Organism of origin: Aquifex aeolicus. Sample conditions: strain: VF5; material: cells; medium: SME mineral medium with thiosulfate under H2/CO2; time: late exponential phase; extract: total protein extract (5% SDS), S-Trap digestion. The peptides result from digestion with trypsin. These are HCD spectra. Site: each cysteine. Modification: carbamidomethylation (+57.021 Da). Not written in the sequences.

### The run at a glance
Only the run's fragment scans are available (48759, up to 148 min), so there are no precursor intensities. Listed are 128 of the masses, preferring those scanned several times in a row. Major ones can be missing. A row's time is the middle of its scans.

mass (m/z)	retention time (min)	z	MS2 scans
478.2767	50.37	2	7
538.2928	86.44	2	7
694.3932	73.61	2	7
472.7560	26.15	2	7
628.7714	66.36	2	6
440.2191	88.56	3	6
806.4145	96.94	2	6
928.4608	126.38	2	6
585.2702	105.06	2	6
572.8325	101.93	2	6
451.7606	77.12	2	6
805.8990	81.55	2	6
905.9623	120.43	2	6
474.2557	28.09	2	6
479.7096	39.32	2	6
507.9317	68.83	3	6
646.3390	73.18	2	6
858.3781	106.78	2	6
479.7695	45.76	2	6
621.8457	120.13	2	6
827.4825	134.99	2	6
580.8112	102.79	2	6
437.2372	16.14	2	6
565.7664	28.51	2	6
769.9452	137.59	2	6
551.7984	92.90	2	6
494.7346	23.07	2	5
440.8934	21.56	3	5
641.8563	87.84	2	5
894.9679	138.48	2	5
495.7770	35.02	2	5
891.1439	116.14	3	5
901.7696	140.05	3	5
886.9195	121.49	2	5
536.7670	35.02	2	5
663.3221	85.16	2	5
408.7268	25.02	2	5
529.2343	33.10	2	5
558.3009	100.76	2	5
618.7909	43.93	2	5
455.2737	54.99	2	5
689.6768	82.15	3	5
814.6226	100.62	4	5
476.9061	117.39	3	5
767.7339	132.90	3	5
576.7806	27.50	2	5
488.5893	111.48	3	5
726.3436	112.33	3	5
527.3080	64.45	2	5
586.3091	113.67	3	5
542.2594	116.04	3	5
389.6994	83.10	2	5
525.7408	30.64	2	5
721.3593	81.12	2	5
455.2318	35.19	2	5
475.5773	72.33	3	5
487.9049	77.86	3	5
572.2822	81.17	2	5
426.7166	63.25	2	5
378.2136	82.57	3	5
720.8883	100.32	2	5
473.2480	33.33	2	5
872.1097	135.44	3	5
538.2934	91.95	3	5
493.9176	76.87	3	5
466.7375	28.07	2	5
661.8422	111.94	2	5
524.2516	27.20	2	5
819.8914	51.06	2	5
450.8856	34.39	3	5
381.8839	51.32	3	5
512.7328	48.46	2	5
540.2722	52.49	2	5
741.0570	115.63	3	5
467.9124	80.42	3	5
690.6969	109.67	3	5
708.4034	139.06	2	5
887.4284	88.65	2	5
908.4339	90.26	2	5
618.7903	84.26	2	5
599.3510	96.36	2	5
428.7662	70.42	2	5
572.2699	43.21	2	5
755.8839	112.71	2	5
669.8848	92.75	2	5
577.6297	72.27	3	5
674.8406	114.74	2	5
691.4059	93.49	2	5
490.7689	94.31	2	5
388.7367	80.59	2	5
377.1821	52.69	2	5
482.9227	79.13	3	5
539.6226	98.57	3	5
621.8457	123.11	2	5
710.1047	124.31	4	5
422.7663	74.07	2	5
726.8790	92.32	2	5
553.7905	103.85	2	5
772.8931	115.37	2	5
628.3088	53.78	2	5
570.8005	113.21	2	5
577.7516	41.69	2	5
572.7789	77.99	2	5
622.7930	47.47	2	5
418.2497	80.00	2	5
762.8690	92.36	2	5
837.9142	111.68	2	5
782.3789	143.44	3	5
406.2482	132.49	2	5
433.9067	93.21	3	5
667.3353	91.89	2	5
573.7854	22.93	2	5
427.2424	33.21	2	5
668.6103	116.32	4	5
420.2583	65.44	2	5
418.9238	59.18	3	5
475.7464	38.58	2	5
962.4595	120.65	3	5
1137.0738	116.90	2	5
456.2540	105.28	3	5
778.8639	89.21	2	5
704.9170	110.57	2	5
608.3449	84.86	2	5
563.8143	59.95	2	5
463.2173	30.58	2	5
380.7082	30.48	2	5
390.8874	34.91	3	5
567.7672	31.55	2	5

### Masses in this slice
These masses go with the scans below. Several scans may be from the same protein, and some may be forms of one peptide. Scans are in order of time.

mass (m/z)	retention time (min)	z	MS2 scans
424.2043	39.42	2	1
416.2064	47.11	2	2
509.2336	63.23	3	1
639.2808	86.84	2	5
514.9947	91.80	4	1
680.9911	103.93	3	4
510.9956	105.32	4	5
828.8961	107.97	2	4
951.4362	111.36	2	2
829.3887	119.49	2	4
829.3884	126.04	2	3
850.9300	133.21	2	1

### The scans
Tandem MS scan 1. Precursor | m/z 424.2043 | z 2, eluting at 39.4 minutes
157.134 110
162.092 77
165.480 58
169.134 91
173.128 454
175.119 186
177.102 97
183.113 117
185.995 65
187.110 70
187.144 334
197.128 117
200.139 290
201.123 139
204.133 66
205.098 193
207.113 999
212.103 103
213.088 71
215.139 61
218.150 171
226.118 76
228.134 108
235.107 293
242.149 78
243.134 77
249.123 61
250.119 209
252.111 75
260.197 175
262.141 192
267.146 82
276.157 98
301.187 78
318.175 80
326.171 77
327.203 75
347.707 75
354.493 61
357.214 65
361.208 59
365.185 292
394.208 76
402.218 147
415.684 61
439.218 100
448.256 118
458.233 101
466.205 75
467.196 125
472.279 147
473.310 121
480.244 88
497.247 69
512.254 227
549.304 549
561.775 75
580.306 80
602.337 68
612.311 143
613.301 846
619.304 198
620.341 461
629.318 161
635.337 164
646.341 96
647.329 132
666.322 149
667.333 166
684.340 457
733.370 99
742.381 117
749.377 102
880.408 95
Identified fragments: 207.113 a2, 613.301 y5, 549.304 y5-CH4SO, 620.341 y6-CH4SO, 684.340 y6, 235.107 b2, 365.185 y3, 200.139 y2-H2O, 512.254 y4, 218.150 y2, 666.322 y6-H2O, 201.123 y2-NH3, 467.196 ATFM[Oxidation] internal, 448.256 y4-CH4SO, 301.187 y3-CH4SO
Peptide candidates:
1) YATFM[Oxidation]AK - 0.99

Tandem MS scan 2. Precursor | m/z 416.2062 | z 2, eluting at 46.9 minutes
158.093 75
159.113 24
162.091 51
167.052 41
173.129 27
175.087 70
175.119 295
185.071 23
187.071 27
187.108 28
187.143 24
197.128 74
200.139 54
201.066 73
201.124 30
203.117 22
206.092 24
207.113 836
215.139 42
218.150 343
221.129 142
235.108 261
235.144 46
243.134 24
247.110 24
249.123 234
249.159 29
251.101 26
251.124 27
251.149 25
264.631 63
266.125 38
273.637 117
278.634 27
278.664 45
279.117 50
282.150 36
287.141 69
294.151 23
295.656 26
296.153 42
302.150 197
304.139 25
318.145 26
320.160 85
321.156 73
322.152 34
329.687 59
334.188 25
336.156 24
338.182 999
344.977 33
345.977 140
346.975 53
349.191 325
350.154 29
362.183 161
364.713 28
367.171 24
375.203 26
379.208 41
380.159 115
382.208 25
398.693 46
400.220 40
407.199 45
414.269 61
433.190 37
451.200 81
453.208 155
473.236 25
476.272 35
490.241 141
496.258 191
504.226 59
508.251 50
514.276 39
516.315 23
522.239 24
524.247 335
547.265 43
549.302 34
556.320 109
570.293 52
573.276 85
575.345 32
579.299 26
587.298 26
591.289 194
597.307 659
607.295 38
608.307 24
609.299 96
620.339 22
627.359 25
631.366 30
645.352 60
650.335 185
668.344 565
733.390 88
Against scan 1, the neutral mass is about 16.00 Da lighter. Shared peaks include scan 1's b2 and y2. Shifted by that mass: that scan's y3 to 349.191, y4 to 496.258, y5 to 597.307, y6 to 668.344.
Identified fragments: 207.113 a2, 597.307 y5, 668.344 y6, 218.150 y2, 349.191 y3, 235.108 b2, 302.150 ATF-H2O internal, 496.258 y4, 650.335 y6-H2O, 320.160 ATF internal, 451.200 ATFM internal, 200.139 y2-H2O, 407.199 parent-H2O(2+), 201.124 y2-NH3, 350.154 FMA internal, 579.299 y5-H2O, 318.145 b3-H2O, 336.156 b3
Peptide candidates:
1) YATFMAK - 0.99
Probably co-isolated: EIHQTIADYR, charge 3, m/z 415.88; its peaks: 175.119 y1, 243.134 b2, 338.182 y2, 453.208 y3, 508.251 b4, 524.247 y4, 609.299 b5

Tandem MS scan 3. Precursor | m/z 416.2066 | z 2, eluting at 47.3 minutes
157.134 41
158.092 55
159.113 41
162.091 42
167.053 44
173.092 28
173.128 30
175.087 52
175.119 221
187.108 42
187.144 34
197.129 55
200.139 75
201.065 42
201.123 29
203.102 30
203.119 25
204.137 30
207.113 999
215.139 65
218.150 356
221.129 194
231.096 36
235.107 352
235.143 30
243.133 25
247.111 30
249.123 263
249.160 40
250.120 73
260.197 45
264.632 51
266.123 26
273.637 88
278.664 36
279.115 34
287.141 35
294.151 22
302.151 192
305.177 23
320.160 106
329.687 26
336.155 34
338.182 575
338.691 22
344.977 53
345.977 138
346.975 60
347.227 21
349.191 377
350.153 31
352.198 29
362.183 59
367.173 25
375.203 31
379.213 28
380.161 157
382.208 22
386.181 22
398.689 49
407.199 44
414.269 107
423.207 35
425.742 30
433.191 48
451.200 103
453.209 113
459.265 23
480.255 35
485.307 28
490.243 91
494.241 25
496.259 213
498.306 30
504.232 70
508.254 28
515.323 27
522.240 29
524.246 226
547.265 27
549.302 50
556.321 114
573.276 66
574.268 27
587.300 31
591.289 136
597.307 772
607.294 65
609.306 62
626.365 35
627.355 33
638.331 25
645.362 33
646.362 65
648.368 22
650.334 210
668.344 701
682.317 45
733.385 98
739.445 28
Same precursor as scan 2 and at about the same time. Recurring here: that scan's b2, b3, y2, y3, y4, y5 and y6.
Identified fragments: 207.113 a2, 597.307 y5, 668.344 y6, 349.191 y3, 218.150 y2, 235.107 b2, 249.123 TF internal, 496.259 y4, 650.334 y6-H2O, 221.129 TF-CO internal, 302.151 ATF-H2O internal, 320.160 ATF internal, 451.200 ATFM internal, 200.139 y2-H2O, 407.199 parent-H2O(2+), 279.115 FM internal, 336.155 b3, 350.153 FMA internal, 201.123 y2-NH3, 173.092 AT internal
Peptide candidates:
1) YATFMAK - 0.99

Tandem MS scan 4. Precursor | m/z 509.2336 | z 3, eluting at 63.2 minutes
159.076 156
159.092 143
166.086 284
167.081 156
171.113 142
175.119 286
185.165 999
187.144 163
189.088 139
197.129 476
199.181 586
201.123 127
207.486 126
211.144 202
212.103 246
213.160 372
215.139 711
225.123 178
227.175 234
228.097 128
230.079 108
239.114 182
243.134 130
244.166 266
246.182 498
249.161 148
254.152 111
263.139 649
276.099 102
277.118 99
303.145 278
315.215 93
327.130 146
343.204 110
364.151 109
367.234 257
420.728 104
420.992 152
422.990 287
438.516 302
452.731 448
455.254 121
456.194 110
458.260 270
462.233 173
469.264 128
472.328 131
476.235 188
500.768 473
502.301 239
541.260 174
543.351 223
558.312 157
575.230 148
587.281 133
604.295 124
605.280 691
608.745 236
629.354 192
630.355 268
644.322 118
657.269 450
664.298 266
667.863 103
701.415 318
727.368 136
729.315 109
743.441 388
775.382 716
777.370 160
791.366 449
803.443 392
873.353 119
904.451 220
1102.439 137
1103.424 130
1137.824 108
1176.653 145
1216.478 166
Identified fragments: 185.165 a2, 657.269 y12(2+), 213.160 b2, 438.516 y12(3+), 166.086 y1, 303.145 y2, 608.745 y11(2+), 1216.478 y11, 1102.439 y10, 729.315 y6
Peptide candidates:
1) VLPNDNGSGMHTHF - 0.95

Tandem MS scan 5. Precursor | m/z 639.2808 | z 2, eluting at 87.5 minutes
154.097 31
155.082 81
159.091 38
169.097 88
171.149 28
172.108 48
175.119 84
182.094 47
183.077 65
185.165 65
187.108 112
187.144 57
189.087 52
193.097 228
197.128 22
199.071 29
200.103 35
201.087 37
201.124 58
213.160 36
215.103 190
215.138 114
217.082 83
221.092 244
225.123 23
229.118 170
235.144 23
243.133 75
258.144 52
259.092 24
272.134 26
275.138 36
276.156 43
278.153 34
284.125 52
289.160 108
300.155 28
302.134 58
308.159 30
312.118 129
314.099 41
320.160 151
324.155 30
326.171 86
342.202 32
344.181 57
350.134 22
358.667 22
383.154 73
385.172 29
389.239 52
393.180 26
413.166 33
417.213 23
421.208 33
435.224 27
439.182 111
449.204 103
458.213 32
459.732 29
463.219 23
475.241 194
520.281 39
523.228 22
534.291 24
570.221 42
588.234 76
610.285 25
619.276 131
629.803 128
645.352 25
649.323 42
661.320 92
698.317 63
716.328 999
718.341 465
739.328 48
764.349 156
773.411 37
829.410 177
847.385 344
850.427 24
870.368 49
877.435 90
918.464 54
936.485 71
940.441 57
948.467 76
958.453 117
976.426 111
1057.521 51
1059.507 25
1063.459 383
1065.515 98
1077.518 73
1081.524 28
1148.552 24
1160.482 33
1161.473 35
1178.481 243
Identified fragments: 718.341 y5, 1063.459 y8, 847.385 y6, 1178.481 y9, 475.241 y3, 215.103 b2, 187.108 a2, 976.426 y7, 289.160 y2, 661.320 y4, 175.119 y1, 302.134 b3, 284.125 b3-H2O, 159.091 imm W, 1160.482 y9-H2O, 413.166 b4-H2O, 458.213 y3-NH3, 272.134 y2-NH3, 523.228 y8-H2O(2+)
Peptide candidates:
1) VDSEEGWWNR - 0.99
Probably co-isolated: GYVELPPEDMK, charge 2, m/z 639.31; its peaks: 221.092 b2, 278.153 y2, 320.160 b3, 393.180 y3, 449.204 b4, 619.276 y5, 716.328 y6, 829.410 y7, 958.453 y8, 1057.521 y9

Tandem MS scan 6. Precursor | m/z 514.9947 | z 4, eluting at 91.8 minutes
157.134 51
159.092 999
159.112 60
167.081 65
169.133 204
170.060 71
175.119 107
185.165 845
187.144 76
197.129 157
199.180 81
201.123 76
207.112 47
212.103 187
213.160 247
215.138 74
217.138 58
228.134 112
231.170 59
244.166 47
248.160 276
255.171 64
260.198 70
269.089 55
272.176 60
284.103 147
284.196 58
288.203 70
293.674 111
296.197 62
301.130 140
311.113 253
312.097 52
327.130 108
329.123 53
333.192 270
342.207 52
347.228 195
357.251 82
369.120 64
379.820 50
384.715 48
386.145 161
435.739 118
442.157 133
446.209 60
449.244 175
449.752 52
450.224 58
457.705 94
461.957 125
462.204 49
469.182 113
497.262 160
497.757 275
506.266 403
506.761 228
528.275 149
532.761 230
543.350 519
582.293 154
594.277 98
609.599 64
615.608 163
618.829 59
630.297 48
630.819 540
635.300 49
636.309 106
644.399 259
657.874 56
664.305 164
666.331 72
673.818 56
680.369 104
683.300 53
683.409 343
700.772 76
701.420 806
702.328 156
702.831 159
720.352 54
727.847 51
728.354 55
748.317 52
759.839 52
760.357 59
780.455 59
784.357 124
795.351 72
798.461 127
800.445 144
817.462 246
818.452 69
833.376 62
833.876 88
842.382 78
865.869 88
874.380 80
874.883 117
Compared with scan 4, this peptide measures about 531.27 Da heavier. Shared peaks include that scan's b2. Shifted by that mass, divided by the ion's charge: that scan's y11(2+) to 874.380 (y15(2+) here), y12(3+) to 615.608 (y16(3+) here).
Identified fragments: 159.092 imm W, 185.165 a2, 333.192 y2, 213.160 b2, 615.608 y16(3+), 702.831 y12(2+) iso1, 702.328 y12(2+), 528.275 y8(2+), 442.157 PNDN[Deamidated] internal, 461.957 y16(4+), 874.883 y15(2+) iso1, 327.130 PND internal, 636.309 b6-H2O, 680.369 y5, 865.869 y15-NH3(2+), 874.380 y15(2+), 842.382 y15-CH4SO(2+), 673.818 y11(2+), 728.354 y13-CH4SO(2+) iso1, 759.839 y13(2+), 727.847 y13-CH4SO(2+), 462.204 y16(4+) iso1, 630.297 y10(2+)
Peptide candidates:
1) VLPNDN[Deamidated]GSGM[Oxidation]HTHFSIWK - 0.75

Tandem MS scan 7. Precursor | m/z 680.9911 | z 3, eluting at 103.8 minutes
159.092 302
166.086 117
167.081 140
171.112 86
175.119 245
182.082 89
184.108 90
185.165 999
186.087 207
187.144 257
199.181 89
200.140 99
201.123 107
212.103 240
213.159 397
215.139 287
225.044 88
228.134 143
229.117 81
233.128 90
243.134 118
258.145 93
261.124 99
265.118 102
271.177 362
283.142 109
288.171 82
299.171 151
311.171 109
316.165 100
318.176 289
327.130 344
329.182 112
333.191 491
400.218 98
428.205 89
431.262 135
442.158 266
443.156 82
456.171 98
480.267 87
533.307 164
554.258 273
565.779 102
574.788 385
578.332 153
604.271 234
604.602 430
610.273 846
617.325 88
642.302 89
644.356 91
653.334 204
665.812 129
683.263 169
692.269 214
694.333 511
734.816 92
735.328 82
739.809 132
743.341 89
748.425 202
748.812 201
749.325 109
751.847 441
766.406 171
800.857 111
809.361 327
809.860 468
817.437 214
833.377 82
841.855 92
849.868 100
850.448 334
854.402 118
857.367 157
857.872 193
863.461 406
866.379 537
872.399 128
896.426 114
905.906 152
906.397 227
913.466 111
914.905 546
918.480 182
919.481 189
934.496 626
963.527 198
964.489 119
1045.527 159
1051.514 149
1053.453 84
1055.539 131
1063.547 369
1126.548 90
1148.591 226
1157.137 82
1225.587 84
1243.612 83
Against scan 4, the neutral mass is about 515.27 Da heavier. Shared peaks include scan 4's b2. Shifted by that mass, divided by the ion's charge: that scan's y11(2+) to 866.379 (y15(2+) here), y12(2+) to 914.905 (y16(2+) here), y12(3+) to 610.273 (y16(3+) here).
Identified fragments: 185.165 a2, 610.273 y16(3+), 914.905 y16(2+), 866.379 y15(2+), 694.333 y12(2+), 333.191 y2, 809.860 y14(2+) iso1, 751.847 y13(2+), 213.159 b2, 327.130 PND internal, 809.361 y14(2+), 159.092 imm W, 442.158 PNDN[Deamidated] internal, 906.397 y16-NH3(2+), 817.437 y6, 857.872 y15-NH3(2+), 919.481 y7 iso1, 918.480 y7, 533.307 y4, 857.367 y15-H2O(2+), 905.906 y16-H2O(2+), 1055.539 y8, 316.165 y2-NH3, 400.218 y6-H2O(2+), 1225.587 y10-H2O, 1243.612 y10
Peptide candidates:
1) VLPNDN[Deamidated]GSGMHTHFSIWK - 0.99

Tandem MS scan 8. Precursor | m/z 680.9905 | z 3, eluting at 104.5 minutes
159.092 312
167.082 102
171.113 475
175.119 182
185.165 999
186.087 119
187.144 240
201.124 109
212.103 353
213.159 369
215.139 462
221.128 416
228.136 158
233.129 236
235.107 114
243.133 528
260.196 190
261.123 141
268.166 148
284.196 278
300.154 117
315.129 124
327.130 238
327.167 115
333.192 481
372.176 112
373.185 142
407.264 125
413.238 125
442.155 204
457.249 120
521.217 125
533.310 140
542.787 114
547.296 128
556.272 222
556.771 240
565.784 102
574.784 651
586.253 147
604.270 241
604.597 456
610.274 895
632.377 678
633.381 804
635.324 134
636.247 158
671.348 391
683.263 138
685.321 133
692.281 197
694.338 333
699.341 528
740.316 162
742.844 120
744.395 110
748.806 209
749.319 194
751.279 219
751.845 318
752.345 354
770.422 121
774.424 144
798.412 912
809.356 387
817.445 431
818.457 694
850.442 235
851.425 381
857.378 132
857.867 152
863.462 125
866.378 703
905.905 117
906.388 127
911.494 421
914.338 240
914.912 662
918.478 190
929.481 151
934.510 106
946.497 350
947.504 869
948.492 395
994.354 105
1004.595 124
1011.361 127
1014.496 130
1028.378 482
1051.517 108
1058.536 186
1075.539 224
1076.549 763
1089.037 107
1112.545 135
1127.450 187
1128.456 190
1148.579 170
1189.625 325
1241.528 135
Same precursor as scan 7. Shared peaks include scan 7's y6, y7, y12(2+), y13(2+), y14(2+), y15(2+), y16(2+) and y16(3+).
Identified fragments: 185.165 a2, 610.274 y16(3+), 866.378 y15(2+), 914.912 y16(2+), 333.192 y2, 817.445 y6, 809.356 y14(2+), 213.159 b2, 752.345 y13(2+) iso1, 694.338 y12(2+), 751.845 y13(2+), 159.092 imm W, 327.130 PND internal, 442.155 PNDN[Deamidated] internal, 918.478 y7, 857.867 y15-NH3(2+), 533.310 y4, 685.321 y12-H2O(2+), 857.378 y15-H2O(2+), 906.388 y16-NH3(2+), 742.844 y13-H2O(2+), 905.905 y16-H2O(2+)
Peptide candidates:
1) VLPNDN[Deamidated]GSGMHTHFSIWK - 0.95

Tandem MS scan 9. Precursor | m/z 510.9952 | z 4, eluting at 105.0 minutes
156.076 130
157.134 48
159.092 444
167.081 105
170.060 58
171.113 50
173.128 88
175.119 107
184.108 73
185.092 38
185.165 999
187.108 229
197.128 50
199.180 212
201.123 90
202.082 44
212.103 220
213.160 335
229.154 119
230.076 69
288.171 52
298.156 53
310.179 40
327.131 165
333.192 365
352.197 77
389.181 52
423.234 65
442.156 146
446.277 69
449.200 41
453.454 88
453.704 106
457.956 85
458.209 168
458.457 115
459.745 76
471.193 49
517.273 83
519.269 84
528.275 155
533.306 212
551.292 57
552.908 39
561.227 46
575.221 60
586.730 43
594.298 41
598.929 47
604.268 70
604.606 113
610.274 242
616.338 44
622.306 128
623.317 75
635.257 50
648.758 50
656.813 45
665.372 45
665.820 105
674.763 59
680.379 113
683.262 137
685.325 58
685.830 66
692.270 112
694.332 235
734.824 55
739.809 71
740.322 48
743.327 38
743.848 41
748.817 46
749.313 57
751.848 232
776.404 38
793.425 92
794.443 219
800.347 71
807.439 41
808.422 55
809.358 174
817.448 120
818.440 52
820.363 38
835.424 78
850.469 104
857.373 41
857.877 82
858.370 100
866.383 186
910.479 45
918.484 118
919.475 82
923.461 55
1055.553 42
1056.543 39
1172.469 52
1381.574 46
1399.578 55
Same neutral mass as scan 7, in a different charge state. Shared peaks include that scan's y4, y7, y8, y12(2+), y13(2+), y14(2+), y15(2+) and y16(3+).
Identified fragments: 185.165 a2, 159.092 imm W, 333.192 y2, 213.160 b2, 610.274 y16(3+), 694.332 y12(2+), 751.848 y13(2+), 212.103 PN internal, 533.306 y4, 866.383 y15(2+), 809.358 y14(2+), 458.209 y16(4+) iso1, 327.131 PND internal, 528.275 y8(2+), 442.156 PNDN[Deamidated] internal, 622.306 y10(2+), 918.484 y7, 458.457 y16(4+) iso2, 680.379 y5, 665.820 y11(2+), 201.123 SI internal, 173.128 SI-CO internal, 457.956 y16(4+), 519.269 y8-H2O(2+), 857.877 y15-H2O(2+) iso1, 459.745 y7(2+), 184.108 PN-CO internal, 800.347 y14-H2O(2+), 230.076 ND internal, 446.277 y3, 685.830 y12-H2O(2+) iso1, 685.325 y12-H2O(2+), 656.813 y11-H2O(2+), 202.082 GSG internal, 1055.553 y8, 857.373 y15-H2O(2+), 743.327 y13-NH3(2+)
Peptide candidates:
1) VLPNDN[Deamidated]GSGMHTHFSIWK - 0.99

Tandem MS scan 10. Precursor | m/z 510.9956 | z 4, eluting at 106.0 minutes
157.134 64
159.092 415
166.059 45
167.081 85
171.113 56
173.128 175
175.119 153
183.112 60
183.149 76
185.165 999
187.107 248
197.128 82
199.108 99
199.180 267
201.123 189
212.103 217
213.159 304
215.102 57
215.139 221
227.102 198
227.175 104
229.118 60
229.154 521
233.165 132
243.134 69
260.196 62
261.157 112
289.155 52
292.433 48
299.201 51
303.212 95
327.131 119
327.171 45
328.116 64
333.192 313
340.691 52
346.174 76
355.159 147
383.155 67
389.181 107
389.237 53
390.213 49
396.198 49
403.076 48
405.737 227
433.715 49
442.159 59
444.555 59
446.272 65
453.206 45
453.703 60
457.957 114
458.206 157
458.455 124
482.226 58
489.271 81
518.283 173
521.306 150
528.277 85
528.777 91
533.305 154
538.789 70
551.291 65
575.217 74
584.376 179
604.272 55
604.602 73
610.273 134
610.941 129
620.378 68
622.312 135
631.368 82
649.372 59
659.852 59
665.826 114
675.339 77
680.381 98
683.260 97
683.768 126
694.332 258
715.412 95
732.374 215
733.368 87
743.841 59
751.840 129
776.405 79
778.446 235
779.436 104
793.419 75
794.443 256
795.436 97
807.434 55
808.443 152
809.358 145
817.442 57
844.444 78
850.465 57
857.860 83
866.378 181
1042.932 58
The same precursor as scan 9. The peaks in common include that scan's y10(2+), y11(2+), y12(2+), y13(2+), y14(2+), y15(2+), y16(3+) and y16(4+).
Identified fragments: 185.165 a2, 159.092 imm W, 333.192 y2, 213.159 b2, 694.332 y12(2+), 866.378 y15(2+), 458.206 y16(4+) iso1, 533.305 y4, 809.358 y14(2+), 622.312 y10(2+), 610.273 y16(3+), 751.840 y13(2+), 458.455 y16(4+) iso2, 327.131 PND internal, 457.957 y16(4+), 665.826 y11(2+), 680.381 y5, 528.777 y8(2+) iso1, 528.277 y8(2+), 857.860 y15-NH3(2+), 446.272 y3, 442.159 PNDN[Deamidated] internal, 817.442 y6, 340.691 y5(2+), 396.198 y9(3+)
Peptide candidates:
1) VLPNDN[Deamidated]GSGMHTHFSIWK - 0.98

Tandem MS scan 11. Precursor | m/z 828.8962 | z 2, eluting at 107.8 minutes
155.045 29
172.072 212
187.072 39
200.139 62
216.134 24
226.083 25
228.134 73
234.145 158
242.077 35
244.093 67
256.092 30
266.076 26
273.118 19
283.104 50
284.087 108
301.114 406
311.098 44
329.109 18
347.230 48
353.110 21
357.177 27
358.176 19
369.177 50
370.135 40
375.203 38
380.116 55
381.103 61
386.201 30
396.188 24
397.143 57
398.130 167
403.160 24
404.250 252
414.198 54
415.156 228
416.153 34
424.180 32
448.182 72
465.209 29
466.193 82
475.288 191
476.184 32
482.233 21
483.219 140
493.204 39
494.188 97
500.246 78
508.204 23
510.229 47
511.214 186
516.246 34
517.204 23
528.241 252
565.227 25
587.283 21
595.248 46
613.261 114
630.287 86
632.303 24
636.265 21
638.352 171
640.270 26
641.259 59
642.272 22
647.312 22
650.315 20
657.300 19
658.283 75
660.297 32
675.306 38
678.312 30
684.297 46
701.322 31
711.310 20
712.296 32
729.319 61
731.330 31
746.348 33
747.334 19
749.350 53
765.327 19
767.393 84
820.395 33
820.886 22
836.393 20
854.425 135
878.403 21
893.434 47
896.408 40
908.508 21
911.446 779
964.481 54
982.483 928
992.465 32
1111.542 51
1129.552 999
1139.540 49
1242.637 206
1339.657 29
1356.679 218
Identified fragments: 1129.552 y11, 982.483 y10, 911.446 y9, 301.114 b3, 404.250 y4, 528.241 b5, 415.156 b4, 1356.679 y13, 172.072 b2, 1242.637 y12, 475.288 y5, 511.214 b5-NH3, 638.352 y6, 398.130 b4-NH3, 234.145 y2, 854.425 y8, 284.087 b3-NH3, 767.393 y7, 500.246 a5, 658.283 b6-NH3, 228.134 NL internal, 244.093 EN internal, 200.139 NL-CO internal, 729.319 b7-NH3, 397.143 b4-H2O, 964.481 y10-H2O, 414.198 GENL internal, 1111.542 y11-H2O, 283.104 b3-H2O, 347.230 y3, 510.229 b5-H2O, 893.434 y9-H2O, 187.072 GE internal, 675.306 b6, 375.203 NLF internal, 746.348 b7, 155.045 b2-NH3, 1339.657 y13-NH3, 357.177 ENL internal, 226.083 EN-H2O internal, 216.134 y2-H2O, 647.312 a6, 273.118 a3, 657.300 b6-H2O
Peptide candidates:
1) NGENLFAGSEYAGLSK - 0.99

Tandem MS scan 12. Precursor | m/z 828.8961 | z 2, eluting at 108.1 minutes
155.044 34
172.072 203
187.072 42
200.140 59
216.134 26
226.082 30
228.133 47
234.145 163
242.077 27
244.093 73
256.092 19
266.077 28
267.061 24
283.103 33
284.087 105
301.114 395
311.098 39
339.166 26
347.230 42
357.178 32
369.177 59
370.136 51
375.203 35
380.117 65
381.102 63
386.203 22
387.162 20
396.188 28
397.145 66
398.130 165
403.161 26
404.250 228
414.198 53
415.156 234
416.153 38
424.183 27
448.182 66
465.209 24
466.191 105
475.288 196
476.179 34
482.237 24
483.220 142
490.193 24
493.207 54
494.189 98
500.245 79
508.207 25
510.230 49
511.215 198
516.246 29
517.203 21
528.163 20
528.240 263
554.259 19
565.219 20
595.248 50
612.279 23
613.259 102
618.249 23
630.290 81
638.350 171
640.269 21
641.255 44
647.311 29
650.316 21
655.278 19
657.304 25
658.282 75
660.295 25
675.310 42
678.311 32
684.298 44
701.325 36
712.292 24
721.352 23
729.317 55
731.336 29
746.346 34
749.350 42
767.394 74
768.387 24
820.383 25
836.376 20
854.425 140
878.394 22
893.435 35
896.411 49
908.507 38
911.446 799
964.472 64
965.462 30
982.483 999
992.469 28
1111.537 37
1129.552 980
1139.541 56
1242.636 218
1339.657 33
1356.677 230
Same precursor as scan 11 and at about the same time. Shared peaks include that scan's y6, y7, y8, y9, y10, y11, y12 and y13.
Identified fragments: 982.483 y10, 1129.552 y11, 911.446 y9, 301.114 b3, 528.240 b5, 415.156 b4, 1356.677 y13, 404.250 y4, 1242.636 y12, 172.072 b2, 511.215 b5-NH3, 475.288 y5, 638.350 y6, 398.130 b4-NH3, 234.145 y2, 854.425 y8, 284.087 b3-NH3, 500.245 a5, 658.282 b6-NH3, 767.394 y7, 244.093 EN internal, 397.145 b4-H2O, 964.472 y10-H2O, 200.140 NL-CO internal, 729.317 b7-NH3, 414.198 GENL internal, 510.230 b5-H2O, 228.133 NL internal, 675.310 b6, 347.230 y3, 187.072 GE internal, 1111.537 y11-H2O, 375.203 NLF internal, 893.435 y9-H2O, 155.044 b2-NH3, 746.346 b7, 1339.657 y13-NH3, 283.103 b3-H2O, 357.178 ENL internal, 226.082 EN-H2O internal, 965.462 y10-NH3, 647.311 a6, 339.166 ENL-H2O internal, 216.134 y2-H2O, 820.383 parent-NH3(2+), 657.304 b6-H2O, 387.162 a4
Peptide candidates:
1) NGENLFAGSEYAGLSK - 0.99

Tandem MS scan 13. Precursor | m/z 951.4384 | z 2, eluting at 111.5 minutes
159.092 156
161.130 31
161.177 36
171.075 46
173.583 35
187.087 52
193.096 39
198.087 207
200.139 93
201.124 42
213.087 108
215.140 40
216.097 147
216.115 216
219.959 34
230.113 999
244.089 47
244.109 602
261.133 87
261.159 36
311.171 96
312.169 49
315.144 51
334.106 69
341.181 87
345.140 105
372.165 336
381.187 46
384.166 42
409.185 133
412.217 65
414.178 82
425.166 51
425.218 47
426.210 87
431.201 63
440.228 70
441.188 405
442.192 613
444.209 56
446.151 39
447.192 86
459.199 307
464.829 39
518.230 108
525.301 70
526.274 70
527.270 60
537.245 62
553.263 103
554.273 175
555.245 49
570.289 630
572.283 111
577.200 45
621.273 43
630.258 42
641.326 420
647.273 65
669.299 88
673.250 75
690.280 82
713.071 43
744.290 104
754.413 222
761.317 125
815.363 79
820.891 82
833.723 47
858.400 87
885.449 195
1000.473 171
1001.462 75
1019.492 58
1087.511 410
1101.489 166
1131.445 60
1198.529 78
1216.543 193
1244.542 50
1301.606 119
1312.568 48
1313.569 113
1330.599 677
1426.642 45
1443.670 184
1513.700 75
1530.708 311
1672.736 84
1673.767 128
Identified fragments: 230.113 y2, 1330.599 y12, 570.289 y5, 442.192 y4, 244.109 b2, 641.326 y6, 1087.511 y10, 441.188 b4-H2O, 372.165 b3, 1530.708 y14, 459.199 b4, 754.413 y7, 216.115 a2, 198.087 QS-H2O internal, 885.449 y8, 1216.543 y11, 1443.670 y13, 554.273 b5-H2O, 1000.473 y9, 159.092 imm W, 216.097 QS internal, 1313.569 y12-NH3, 572.283 b5, 213.087 y2-NH3, 345.140 y3, 553.263 y5-NH3, 200.139 AK internal, 669.299 b6-NH3, 341.181 KPD internal, 447.192 SDML internal, 1672.736 b15, 820.891 y15-H2O(2+), 815.363 b7, 1198.529 y11-H2O, 1513.700 y14-NH3, 334.106 SDM internal, 412.217 AKPD internal, 431.201 a4, 1131.445 b10-NH3, 444.209 SINE internal, 425.166 y4-NH3, 315.144 WQ internal, 1244.542 b11-NH3, 1312.568 y12-H2O, 1426.642 y13-NH3, 201.124 SI internal, 446.151 NESD internal
Peptide candidates:
1) GWQSINESDMLAKPDPN - 0.99

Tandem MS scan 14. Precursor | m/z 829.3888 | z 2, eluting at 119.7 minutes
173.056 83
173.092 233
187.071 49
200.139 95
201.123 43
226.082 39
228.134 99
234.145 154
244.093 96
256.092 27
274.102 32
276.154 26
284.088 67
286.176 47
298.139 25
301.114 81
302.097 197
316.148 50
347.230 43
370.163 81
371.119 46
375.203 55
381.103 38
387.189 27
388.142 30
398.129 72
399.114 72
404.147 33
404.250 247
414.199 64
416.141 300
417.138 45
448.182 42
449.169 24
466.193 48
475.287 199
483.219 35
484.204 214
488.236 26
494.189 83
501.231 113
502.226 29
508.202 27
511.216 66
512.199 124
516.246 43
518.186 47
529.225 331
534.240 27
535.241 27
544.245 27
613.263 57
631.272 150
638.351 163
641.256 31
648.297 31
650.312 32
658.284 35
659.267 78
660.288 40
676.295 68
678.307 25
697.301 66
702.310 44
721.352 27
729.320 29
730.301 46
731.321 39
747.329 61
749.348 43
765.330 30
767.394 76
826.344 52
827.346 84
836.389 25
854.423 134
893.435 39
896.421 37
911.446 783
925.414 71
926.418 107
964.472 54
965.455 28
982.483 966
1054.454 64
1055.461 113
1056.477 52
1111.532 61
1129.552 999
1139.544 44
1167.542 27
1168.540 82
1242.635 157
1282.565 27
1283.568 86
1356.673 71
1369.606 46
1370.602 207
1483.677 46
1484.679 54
Compared with scan 11, this peptide measures about 0.99 Da heavier. Shared peaks include scan 11's y6, y7, y8, y9, y10, y11, y12 and y13. Shifted by that mass: scan 11's b2 to 173.056, b3 to 302.097, b4 to 416.141, b5 to 529.225, b6 to 676.295.
Identified fragments: 1129.552 y11, 982.483 y10, 911.446 y9, 529.225 b5, 416.141 b4, 404.250 y4, 475.287 y5, 302.097 b3, 638.351 y6, 1242.635 y12, 234.145 y2, 854.423 y8, 512.199 b5-NH3, 501.231 a5, 228.134 NL internal, 244.093 EN internal, 200.139 NL-CO internal, 173.056 b2, 301.114 GEN internal, 659.267 b6-NH3, 767.394 y7, 399.114 b4-NH3, 398.129 b4-H2O, 1356.673 y13, 676.295 b6, 284.088 b3-H2O, 511.216 b5-H2O, 414.199 GENL internal, 1111.532 y11-H2O, 747.329 b7, 375.203 NLF internal, 964.472 y10-H2O, 187.071 GE internal, 730.301 b7-NH3, 201.123 LS internal, 347.230 y3, 893.435 y9-H2O, 226.082 EN-H2O internal, 658.284 b6-H2O, 274.102 a3, 648.297 a6, 729.320 b7-H2O, 965.455 y10-NH3
Peptide candidates:
1) N[Deamidated]GENLFAGSEYAGLSK - 0.95

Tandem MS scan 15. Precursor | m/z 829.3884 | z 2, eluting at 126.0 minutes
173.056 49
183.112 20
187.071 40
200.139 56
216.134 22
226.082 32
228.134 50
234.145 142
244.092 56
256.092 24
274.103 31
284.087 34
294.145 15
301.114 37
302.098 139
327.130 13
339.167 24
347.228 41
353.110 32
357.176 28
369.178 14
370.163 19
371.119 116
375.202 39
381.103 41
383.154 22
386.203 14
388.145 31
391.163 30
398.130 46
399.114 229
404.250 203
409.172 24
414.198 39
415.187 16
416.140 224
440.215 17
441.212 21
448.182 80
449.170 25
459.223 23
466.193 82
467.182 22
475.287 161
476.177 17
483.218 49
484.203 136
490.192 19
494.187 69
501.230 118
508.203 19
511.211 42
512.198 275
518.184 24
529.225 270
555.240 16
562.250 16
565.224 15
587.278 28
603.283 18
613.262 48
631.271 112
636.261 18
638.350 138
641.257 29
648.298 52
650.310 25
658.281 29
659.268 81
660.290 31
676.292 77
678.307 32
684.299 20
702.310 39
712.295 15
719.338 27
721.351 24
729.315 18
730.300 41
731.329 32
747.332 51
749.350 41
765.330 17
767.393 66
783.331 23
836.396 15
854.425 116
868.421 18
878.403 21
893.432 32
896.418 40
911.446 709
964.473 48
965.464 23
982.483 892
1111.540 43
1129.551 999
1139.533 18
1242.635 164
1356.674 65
The same precursor as scan 14, but 6 min later. The peaks in common include that scan's y6, y7, y8, y9, y10, y11, y12 and y13.
Identified fragments: 1129.551 y11, 982.483 y10, 911.446 y9, 512.198 b5-NH3, 529.225 b5, 399.114 b4-NH3, 416.140 b4, 404.250 y4, 1242.635 y12, 475.287 y5, 234.145 y2, 302.098 b3, 638.350 y6, 501.230 a5, 854.425 y8, 659.268 b6-NH3, 676.292 b6, 767.393 y7, 1356.674 y13, 200.139 NL-CO internal, 244.092 EN internal, 648.298 a6, 747.332 b7, 228.134 NL internal, 173.056 b2, 964.473 y10-H2O, 398.130 b4-H2O, 1111.540 y11-H2O, 511.211 b5-H2O, 347.228 y3, 730.300 b7-NH3, 187.071 GE internal, 375.202 NLF internal, 414.198 GENL internal, 301.114 GEN internal, 284.087 b3-H2O, 226.082 EN-H2O internal, 893.432 y9-H2O, 274.103 a3, 388.145 a4, 658.281 b6-H2O, 357.176 ENL internal, 719.338 a7, 339.167 ENL-H2O internal, 965.464 y10-NH3, 216.134 y2-H2O, 729.315 b7-H2O
Peptide candidates:
1) N[Deamidated]GENLFAGSEYAGLSK - 0.98

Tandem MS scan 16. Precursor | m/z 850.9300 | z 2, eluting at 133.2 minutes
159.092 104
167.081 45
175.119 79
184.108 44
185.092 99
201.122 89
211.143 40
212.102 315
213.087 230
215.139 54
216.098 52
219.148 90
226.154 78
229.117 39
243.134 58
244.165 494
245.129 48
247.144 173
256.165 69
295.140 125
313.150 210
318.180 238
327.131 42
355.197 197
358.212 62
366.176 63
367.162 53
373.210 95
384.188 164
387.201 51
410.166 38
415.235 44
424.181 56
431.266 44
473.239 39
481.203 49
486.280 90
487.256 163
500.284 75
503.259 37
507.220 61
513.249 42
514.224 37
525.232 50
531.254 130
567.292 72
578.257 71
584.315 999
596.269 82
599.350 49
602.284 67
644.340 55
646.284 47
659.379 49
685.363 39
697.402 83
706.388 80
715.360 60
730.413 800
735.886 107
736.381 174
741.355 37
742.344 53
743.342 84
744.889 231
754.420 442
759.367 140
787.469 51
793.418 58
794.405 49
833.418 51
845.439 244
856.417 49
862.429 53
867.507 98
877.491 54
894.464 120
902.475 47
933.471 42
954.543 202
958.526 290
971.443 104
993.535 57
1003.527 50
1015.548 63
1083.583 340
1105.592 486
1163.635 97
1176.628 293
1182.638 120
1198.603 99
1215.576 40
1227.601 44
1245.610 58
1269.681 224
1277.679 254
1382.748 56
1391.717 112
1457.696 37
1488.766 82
Identified fragments: 730.413 y6, 244.165 y2, 1105.592 y9, 1176.628 y10, 958.526 y8, 1277.679 y11, 845.439 y7, 744.889 y13(2+), 213.087 b2, 313.150 PNT internal, 355.197 y3-H2O, 736.381 y13-NH3(2+), 384.188 PNTA internal, 487.256 PFIE internal, 531.254 PNTAF internal, 295.140 PNT-H2O internal, 1391.717 y12, 735.886 y13-H2O(2+), 971.443 b9, 185.092 a2, 373.210 y3, 743.342 b7, 596.269 b6, 1488.766 y13, 226.154 y2-H2O, 578.257 b6-H2O, 358.212 PFI internal, 507.220 b5-H2O, 424.181 b4, 644.340 PNTAFI internal, 525.232 b5, 856.417 b8, 327.131 DPN internal, 1215.576 b11, 473.239 FIDP internal, 1457.696 b13
Peptide candidates:
1) PDPNTAFIDPFIEPK - 0.99

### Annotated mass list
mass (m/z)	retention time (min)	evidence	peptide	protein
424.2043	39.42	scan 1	YATFM[Oxidation]AK	glnA
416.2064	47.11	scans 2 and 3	YATFMAK	glnA
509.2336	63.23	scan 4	VLPNDNGSGMHTHF	glnA
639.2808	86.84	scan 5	VDSEEGWWNR	glnA
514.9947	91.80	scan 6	VLPNDN[Deamidated]GSGM[Oxidation]HTHFSIWK (uncertain)	glnA, if the peptide is right
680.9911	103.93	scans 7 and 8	VLPNDN[Deamidated]GSGMHTHFSIWK	glnA
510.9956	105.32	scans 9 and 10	VLPNDN[Deamidated]GSGMHTHFSIWK	glnA
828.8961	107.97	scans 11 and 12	NGENLFAGSEYAGLSK	glnA
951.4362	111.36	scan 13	GWQSINESDMLAKPDPN	glnA
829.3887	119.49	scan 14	N[Deamidated]GENLFAGSEYAGLSK	glnA
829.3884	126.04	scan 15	N[Deamidated]GENLFAGSEYAGLSK	glnA
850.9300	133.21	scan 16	PDPNTAFIDPFIEPK	glnA

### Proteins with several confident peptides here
- Scans 1, 2, 3, 4, 5, 7, 8, 9, 10, 11, 12, 13, 14, 15 and 16: 7 peptides of Glutamine synthetase (glnA, O66514). These scans cover residues 60-87, 155-164 and 252-292 of its 469 residues. Scan 6 may belong here too.